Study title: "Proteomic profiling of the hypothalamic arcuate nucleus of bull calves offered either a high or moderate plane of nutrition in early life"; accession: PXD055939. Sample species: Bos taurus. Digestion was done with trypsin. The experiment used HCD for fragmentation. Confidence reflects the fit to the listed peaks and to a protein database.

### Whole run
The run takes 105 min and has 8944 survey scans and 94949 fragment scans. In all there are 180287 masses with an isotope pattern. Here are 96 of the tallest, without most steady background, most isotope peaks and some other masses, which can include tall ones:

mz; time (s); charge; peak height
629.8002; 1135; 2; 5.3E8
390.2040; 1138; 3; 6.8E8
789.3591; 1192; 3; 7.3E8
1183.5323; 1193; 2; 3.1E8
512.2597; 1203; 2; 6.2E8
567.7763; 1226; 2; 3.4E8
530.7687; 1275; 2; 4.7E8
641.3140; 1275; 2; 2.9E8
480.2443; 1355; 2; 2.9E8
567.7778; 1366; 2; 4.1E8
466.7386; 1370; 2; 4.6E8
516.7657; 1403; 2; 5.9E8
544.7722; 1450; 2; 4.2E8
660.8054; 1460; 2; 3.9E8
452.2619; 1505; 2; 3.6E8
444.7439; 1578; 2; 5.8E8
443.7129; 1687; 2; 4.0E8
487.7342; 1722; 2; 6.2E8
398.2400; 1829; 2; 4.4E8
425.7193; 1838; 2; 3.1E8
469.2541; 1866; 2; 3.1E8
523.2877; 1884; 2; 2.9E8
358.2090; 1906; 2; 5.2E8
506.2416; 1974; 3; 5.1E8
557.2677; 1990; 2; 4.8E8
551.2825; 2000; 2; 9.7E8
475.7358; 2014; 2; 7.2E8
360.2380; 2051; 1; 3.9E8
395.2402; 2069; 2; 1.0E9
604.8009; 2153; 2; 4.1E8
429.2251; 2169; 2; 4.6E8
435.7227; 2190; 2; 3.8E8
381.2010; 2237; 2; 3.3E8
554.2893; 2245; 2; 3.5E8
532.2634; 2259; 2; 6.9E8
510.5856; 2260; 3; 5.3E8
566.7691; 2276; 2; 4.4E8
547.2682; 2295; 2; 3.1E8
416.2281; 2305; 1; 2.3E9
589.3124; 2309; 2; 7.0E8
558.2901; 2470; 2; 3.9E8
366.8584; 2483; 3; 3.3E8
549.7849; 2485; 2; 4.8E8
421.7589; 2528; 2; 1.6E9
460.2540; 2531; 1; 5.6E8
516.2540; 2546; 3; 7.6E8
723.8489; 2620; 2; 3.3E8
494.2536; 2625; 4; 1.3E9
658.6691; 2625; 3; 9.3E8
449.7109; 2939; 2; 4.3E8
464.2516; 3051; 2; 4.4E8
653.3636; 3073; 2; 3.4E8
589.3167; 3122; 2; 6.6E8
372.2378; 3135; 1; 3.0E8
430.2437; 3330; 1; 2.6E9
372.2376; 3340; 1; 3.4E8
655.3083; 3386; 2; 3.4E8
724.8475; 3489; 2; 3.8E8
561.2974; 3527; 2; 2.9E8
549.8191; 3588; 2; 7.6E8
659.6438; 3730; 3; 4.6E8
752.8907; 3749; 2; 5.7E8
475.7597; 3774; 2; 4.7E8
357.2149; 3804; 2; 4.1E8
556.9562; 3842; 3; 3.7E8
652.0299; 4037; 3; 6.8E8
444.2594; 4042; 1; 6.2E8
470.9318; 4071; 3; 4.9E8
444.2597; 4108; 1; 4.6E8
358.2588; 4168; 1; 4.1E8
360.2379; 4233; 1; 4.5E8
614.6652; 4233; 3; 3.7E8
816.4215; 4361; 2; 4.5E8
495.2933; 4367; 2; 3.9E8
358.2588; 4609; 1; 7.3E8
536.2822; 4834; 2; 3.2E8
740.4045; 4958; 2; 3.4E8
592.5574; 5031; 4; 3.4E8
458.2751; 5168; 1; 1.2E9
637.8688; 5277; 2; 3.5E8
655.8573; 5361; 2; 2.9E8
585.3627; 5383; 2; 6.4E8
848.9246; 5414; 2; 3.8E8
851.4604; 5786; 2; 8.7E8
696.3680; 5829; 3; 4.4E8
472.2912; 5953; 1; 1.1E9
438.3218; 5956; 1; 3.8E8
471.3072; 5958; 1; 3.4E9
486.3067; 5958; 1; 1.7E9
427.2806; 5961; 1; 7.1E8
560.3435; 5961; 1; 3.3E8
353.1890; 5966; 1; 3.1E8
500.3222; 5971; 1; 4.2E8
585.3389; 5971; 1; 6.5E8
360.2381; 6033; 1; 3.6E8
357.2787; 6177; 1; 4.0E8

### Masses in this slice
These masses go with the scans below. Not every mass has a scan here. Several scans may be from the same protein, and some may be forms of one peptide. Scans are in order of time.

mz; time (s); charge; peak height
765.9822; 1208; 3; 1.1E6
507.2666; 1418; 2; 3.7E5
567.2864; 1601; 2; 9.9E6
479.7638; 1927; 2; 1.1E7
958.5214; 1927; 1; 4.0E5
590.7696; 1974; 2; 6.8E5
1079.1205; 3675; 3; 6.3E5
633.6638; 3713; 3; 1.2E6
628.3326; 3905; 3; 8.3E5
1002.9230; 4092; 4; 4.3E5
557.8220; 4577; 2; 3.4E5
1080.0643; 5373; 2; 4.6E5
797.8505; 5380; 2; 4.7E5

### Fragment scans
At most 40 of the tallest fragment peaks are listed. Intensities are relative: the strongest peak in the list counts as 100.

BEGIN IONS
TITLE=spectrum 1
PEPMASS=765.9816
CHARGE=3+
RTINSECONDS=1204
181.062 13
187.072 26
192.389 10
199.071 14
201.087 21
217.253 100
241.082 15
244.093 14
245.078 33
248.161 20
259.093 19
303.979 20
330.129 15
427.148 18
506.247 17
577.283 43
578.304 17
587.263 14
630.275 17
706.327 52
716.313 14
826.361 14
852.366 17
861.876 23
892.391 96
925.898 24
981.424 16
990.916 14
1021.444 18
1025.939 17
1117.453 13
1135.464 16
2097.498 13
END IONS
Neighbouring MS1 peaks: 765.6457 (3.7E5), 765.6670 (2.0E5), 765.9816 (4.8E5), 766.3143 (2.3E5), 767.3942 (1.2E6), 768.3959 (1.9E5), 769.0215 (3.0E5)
Interpreted peaks:
- 248.161: y2+ +TK
- 506.247: y4+ +EE
- 577.283: y5+ +A
- 706.327: y6+ +E
- 892.391: y8+ +GE
- 1021.444: y9+ +E
- 925.898: y17++
- 1025.939: y19++ +AE
- 245.078: b2+ +ED
- 852.366: y16-H2O++
- 427.148: b4-H2O+
- 187.072: DA internal
- 201.087: AE internal
- 241.082: EE-H2O internal
- 244.093: EGG internal
- 259.093: EE internal
- 330.129: AEE internal
Candidate peptides:
* EDAEEAKEEEGGEGEEAEETK at M+1 [0.90]
From: Neurofilament light polypeptide (NEFL, P02548)

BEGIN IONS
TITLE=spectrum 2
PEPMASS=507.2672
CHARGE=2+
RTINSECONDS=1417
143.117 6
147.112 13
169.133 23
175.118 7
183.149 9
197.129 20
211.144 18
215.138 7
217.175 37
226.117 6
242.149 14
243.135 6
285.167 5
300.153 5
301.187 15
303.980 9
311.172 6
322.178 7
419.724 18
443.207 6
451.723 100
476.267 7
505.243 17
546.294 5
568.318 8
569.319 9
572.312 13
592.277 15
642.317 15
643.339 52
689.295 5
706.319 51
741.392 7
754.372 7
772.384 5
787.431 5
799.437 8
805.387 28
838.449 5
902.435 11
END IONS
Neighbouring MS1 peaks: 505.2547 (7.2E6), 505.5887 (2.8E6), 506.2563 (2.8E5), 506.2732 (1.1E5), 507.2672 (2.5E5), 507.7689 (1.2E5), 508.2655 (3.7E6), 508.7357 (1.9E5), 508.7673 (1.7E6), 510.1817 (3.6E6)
Interpreted peaks:
- 147.112: y1+ +K
- 301.187: y3+ +PG
- 546.294: y6+ +ASS
- 643.339: y7+ +P
- 322.178: y7++
- 772.384: y8+ +E
- 242.149: b3+ +AGL
- 754.372: y8-H2O+
Candidate peptides:
* AGLEPASSPGK [0.99]
From: Nuclear receptor corepressor 2 (NCOR2, A0A3Q1MY21)

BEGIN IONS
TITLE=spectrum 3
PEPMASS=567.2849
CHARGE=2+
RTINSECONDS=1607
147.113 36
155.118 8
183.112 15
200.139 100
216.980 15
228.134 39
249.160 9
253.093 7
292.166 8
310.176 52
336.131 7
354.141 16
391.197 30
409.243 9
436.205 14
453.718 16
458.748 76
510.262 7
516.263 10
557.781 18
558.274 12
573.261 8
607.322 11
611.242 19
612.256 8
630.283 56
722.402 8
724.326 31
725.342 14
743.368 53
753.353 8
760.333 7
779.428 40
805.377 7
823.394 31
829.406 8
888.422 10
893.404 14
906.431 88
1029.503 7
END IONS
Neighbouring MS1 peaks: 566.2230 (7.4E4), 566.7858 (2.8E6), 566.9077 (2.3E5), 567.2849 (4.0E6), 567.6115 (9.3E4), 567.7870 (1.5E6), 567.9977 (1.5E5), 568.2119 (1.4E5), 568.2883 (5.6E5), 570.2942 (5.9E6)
Interpreted peaks:
- 147.113: y1+ +K
- 436.205: y4+ +SSD
- 573.261: y5+ +H
- 630.283: y6+ +G
- 743.368: y7+ +L
- 906.431: y8+ +Y
- 453.718: y8++
- 510.262: y9++ +L
- 228.134: b2+ +NL
- 391.197: b3+ +Y
- 888.422: y8-H2O+
- 200.139: a2+
- 558.274: prec-H2O++
Candidate peptides:
* NLYLGHSSDK [0.99]
From: Haptoglobin (HP, Q2TBU0)

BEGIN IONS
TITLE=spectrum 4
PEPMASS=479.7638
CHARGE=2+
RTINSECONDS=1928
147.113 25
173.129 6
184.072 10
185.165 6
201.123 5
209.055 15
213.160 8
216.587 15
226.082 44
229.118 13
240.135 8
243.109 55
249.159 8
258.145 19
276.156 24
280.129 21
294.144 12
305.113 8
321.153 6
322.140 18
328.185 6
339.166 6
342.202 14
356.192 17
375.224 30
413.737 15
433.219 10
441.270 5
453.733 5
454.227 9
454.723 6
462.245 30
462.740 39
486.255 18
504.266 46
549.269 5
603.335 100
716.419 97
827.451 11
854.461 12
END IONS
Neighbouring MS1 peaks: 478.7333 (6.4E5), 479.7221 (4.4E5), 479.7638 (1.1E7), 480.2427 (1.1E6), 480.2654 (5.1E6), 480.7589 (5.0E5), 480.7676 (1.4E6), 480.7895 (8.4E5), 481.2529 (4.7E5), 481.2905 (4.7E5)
Interpreted peaks:
- 147.113: y1+ +K
- 276.156: y2+ +E
- 375.224: y3+ +V
- 504.266: y4+ +E
- 603.335: y5+ +V
- 716.419: y6+ +L
- 243.109: b2+ +NQ
- 356.192: b3+ +L
- 258.145: y2-H2O+
- 486.255: y4-H2O+
- 827.451: y7-NH3+
- 413.737: y7-H2O++
- 226.082: b2-NH3+
- 339.166: b3-NH3+
- 185.165: LV-CO internal
- 201.123: VE-CO internal
- 213.160: LV internal
- 229.118: VE internal
- 328.185: VEV internal
- 342.202: LVE internal
- 441.270: LVEV internal
Candidate peptides:
* NQLVEVEK [0.99]
From: Haptoglobin (HP, Q2TBU0)

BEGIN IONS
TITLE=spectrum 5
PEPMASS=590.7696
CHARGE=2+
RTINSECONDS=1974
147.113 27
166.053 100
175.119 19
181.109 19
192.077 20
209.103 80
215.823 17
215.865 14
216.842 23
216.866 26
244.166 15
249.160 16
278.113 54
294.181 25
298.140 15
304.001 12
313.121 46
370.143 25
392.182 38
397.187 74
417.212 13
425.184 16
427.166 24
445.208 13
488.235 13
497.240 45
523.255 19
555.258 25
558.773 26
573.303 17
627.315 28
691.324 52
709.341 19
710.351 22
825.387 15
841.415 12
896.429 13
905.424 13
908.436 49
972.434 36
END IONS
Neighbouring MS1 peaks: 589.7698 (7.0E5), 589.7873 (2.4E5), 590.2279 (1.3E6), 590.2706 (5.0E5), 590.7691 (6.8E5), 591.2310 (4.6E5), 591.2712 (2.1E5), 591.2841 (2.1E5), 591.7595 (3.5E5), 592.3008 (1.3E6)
Interpreted peaks:
- 147.113: y1+ +K
- 294.181: y2+ +F
- 972.434: y8+
- 209.103: b2+ +AH
- 908.436: y8-CH4SO+
- 181.109: a2+
- 558.773: prec-CH4SO++
Candidate peptides:
* AHM[Oxidation]DSESLFK [0.99]
From: Mannose-1-phosphate guanylyltransferase regulatory subunit alpha (GMPPA, E1BEN4)

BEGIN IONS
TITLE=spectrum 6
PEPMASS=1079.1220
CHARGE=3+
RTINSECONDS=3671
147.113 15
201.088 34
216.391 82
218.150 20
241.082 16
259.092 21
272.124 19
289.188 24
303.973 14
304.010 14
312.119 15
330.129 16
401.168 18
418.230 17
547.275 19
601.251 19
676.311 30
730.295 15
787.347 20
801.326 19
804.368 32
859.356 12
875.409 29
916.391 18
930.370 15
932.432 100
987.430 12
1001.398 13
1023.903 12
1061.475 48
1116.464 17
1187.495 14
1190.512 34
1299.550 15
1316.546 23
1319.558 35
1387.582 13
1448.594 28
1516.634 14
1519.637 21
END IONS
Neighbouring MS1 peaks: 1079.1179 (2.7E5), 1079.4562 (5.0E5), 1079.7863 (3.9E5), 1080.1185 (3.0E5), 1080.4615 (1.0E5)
Interpreted peaks:
- 147.113: y1+ +K
- 218.150: y2+ +A
- 289.188: y3+ +A
- 418.230: y4+ +E
- 547.275: y5+ +E
- 676.311: y6+ +E
- 804.368: y7+ +Q
- 875.409: y8+ +A
- 932.432: y9+ +G
- 1061.475: y10+ +E
- 1190.512: y11+ +E
- 1319.558: y12+ +E
- 1448.594: y13+ +E
- 1519.637: y14+ +A
- 787.347: b7+
- 916.391: b8+ +E
- 987.430: b9+ +A
- 1116.464: b10+ +E
- 1187.495: b11+ +A
- 1316.546: b12+ +E
- 1387.582: b13+ +A
- 1516.634: b14+ +E
- 201.088: EA internal
- 241.082: EE-H2O internal
- 259.092: EE internal
- 272.124: AEA internal
- 312.119: EEA-H2O internal
- 330.129: EEA internal
- 401.168: EAEA internal
Candidate peptides:
* EKEEAEAEAEAEAEAEAEEEEGAQEEEAAK [0.98]
From: Neurofilament light polypeptide (NEFL, P02548)

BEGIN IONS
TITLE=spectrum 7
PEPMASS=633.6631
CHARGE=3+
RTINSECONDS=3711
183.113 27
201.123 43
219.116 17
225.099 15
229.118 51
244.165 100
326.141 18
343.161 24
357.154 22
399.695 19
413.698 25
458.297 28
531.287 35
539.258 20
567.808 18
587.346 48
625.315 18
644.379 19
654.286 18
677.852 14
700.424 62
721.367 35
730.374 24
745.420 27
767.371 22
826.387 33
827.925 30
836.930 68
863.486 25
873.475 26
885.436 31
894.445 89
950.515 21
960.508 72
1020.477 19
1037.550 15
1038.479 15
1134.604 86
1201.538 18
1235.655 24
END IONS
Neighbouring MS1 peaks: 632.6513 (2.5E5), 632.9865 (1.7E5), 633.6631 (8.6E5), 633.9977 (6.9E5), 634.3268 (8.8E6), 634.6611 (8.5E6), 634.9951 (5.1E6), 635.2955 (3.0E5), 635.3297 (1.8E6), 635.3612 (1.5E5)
Interpreted peaks:
- 531.287: y4+
- 644.379: y5+ +L
- 745.420: y6+ +T
- 873.475: y8+ +GA
- 960.508: y9+ +S
- 357.154: b6++
- 826.387: b7+ +L
- 413.698: b7++
- 183.113: b2-CH4SO+
- 219.116: a2+
Candidate peptides:
* M[Oxidation]VSQHNLISGATLINER [0.90]
From: Haptoglobin (HP, Q2TBU0)
Another precursor seems to contribute: LDNVSHTPSSYIETLPK, charge 3, m/z 634.33; its peaks: b2+ 229.118, y2+ 244.165, b3+ 343.161, y4+ 458.297, y6+ 700.424, b7+ 767.371, y7+ 863.486, y8+ 950.515, y9+ 1037.550, b10+ 1038.479, y10+ 1134.604, y11+ 1235.655

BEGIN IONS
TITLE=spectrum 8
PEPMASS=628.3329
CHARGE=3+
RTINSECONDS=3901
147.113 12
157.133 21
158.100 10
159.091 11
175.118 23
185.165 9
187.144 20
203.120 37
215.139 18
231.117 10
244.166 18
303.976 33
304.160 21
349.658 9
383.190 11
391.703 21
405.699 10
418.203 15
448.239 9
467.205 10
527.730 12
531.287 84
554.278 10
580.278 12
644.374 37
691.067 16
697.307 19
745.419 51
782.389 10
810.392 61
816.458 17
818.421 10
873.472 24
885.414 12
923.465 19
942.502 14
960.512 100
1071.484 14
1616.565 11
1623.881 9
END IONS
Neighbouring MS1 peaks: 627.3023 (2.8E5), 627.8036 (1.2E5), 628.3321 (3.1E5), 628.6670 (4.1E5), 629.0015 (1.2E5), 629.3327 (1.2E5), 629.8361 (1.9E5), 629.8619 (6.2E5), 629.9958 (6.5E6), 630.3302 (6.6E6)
Relative to scan 7, this peptide measures about 15.99 Da lighter. Recurring here: scan 7's y4+, y5+, y6+, y8+ and y9+. Shifted by that mass, divided by the ion's charge: scan 7's b7+ to 810.392, b7++ to 405.699.
Interpreted peaks:
- 175.118: y1+ +R
- 304.160: y2+ +E
- 418.203: y3+ +N
- 531.287: y4+ +I
- 644.374: y5+ +L
- 745.419: y6+ +T
- 816.458: y7+ +A
- 873.472: y8+ +G
- 960.512: y9+ +S
- 231.117: b2+ +MV
- 697.307: b6+
- 810.392: b7+ +L
- 405.699: b7++
- 923.465: b8+ +I
- 942.502: y9-H2O+
- 818.421: y15-NH3++
- 203.120: a2+
- 187.144: TL-CO internal
- 215.139: TL internal
Candidate peptides:
* MVSQHNLISGATLINER [0.99]
From: Haptoglobin (HP, Q2TBU0)

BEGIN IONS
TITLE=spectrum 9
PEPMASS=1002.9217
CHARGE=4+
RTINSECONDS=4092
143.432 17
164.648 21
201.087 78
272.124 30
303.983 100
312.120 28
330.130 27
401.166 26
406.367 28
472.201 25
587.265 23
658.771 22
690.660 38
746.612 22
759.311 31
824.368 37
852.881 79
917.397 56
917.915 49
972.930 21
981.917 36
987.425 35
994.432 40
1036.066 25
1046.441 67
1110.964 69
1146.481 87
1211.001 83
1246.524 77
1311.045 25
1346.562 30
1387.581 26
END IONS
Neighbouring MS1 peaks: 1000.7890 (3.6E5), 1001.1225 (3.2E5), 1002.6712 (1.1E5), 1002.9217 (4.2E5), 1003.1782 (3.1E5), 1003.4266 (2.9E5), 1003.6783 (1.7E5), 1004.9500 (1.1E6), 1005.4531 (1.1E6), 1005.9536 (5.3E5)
Interpreted peaks:
- 824.368: y15++
- 852.881: y16++ +G
- 917.397: y17++ +E
- 981.917: y18++ +E
- 1046.441: y19++ +E
- 1110.964: y20++ +E
- 1146.481: y21++ +A
- 1211.001: y22++ +E
- 1246.524: y23++ +A
- 1311.045: y24++ +E
- 1346.562: y25++ +A
- 587.265: b5+
- 987.425: b9+
- 658.771: b12++ +EAE
- 1387.581: b13+ +A
- 201.087: EA internal
- 272.124: AEA internal
- 312.120: EEA-H2O internal
- 330.130: EEA internal
- 401.166: EAEA internal
Candidate peptides:
* EKEEAEAEAEAEAEAEAEEEEGAQEEEAAKEDAEEAK at M+1 [0.90]
From: Neurofilament light polypeptide (NEFL, P02548)

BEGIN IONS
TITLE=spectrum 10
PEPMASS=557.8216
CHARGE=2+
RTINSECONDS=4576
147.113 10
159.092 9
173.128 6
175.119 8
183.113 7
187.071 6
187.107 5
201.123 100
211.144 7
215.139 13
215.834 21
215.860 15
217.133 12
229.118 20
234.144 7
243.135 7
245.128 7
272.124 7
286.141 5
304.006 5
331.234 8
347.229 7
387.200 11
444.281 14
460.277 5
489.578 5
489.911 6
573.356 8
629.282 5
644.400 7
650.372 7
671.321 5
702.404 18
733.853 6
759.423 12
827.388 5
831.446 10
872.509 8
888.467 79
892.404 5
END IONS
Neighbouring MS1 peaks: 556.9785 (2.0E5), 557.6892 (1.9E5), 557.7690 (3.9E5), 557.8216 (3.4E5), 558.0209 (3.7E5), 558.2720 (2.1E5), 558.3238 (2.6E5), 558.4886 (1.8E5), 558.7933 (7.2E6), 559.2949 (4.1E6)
Interpreted peaks:
- 147.113: y1+ +K
- 234.144: y2+ +S
- 347.229: y3+ +L
- 444.281: y4+ +P
- 644.400: y6+ +SL
- 759.423: y7+ +D
- 872.509: y8+ +L
- 243.135: b2+ +EL
- 215.139: a2+
Candidate peptides:
* ELLDSLPLSK [0.99]
From: Cell division cycle 16 (CDC16, A0AAA9TJI9)

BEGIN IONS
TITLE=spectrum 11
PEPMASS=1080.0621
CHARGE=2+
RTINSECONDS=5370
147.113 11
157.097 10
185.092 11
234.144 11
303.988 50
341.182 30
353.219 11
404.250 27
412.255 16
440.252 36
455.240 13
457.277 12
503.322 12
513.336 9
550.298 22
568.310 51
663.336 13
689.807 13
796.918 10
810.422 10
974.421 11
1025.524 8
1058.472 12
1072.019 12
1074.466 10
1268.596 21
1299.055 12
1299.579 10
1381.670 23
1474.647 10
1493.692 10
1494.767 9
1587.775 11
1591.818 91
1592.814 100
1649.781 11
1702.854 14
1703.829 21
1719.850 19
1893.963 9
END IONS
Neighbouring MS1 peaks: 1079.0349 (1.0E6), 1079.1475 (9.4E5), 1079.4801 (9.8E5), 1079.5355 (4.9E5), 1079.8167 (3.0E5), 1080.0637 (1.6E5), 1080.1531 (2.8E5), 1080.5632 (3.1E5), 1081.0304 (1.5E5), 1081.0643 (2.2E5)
Interpreted peaks:
- 147.113: y1+ +K
- 234.144: y2+ +S
- 404.250: y4+ +GL
- 503.322: y5+ +V
- 810.422: y7+ +FC[Carbamidomethyl]
- 1025.524: y9+ +NT
- 1268.596: y11+ +NE
- 1381.670: y12+ +L
- 1494.767: y13+ +I
- 1591.818: y14+ +P
- 1719.850: y15+ +Q
- 185.092: b2+ +SP
- 341.182: b4+ +VG
- 440.252: b5+ +V
- 568.310: b6+ +Q
- 1702.854: y15-NH3+
- 550.298: b6-H2O+
- 157.097: a2+
- 412.255: a5+
- 353.219: PVGV internal
- 1592.814: y14+ 13C
Candidate peptides:
* SPVGVQPILNENTFC[Carbamidomethyl]VGLSK [0.99]
From: Haptoglobin (HP, Q2TBU0)

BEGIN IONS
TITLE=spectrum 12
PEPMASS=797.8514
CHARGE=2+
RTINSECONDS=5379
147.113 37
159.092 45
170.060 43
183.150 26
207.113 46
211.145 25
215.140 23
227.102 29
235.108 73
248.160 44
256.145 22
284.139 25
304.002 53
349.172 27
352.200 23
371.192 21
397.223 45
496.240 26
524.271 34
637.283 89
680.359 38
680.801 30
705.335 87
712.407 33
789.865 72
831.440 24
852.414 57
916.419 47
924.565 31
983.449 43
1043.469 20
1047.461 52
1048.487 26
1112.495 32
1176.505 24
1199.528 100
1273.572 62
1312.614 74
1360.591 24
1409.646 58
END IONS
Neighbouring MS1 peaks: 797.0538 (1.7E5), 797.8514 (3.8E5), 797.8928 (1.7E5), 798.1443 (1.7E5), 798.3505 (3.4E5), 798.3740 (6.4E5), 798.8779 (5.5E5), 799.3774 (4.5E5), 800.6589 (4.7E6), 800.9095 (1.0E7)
Interpreted peaks:
- 147.113: y1+ +K
- 349.172: y3+ +SD
- 496.240: y4+ +F
- 916.419: y7+ +C[Carbamidomethyl]FL
- 1047.461: y8+ +M
- 1176.505: y9+ +E
- 637.283: y10++ +P
- 1360.591: y11+ +S
- 680.801: y11++
- 235.108: b2+ +YA
- 207.113: a2+
Candidate peptides:
* YASPEMC[Carbamidomethyl]FLFSDK [0.99]
From: Adenylosuccinate lyase (ADSL, A3KN12)

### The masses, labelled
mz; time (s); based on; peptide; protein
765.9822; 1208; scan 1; EDAEEAKEEEGGEGEEAEETK at M+1; NEFL
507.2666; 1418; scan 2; AGLEPASSPGK; NCOR2
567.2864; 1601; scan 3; NLYLGHSSDK; HP
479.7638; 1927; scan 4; NQLVEVEK; HP
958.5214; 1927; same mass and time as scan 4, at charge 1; NQLVEVEK; HP
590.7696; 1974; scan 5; AHM[Oxidation]DSESLFK; GMPPA
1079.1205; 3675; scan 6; EKEEAEAEAEAEAEAEAEEEEGAQEEEAAK; NEFL
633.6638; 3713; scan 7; M[Oxidation]VSQHNLISGATLINER; HP
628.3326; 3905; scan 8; MVSQHNLISGATLINER; HP
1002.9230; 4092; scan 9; EKEEAEAEAEAEAEAEAEEEEGAQEEEAAKEDAEEAK at M+1; NEFL
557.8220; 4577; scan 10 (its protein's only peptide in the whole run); ELLDSLPLSK; CDC16 (rests on one peptide)
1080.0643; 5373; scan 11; SPVGVQPILNENTFC[Carbamidomethyl]VGLSK; HP
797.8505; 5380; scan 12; YASPEMC[Carbamidomethyl]FLFSDK; ADSL

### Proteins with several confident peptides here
- Scans 1, 6 and 9: 3 peptides of Neurofilament light polypeptide (NEFL, P02548). These scans cover residues 483-533 of its 555 residues.
- Scans 3, 4, 7, 8 and 11: 4 peptides of Haptoglobin (HP, Q2TBU0). These scans cover residues 174-190, 198-207, 223-230 and 321-340 of its 401 residues.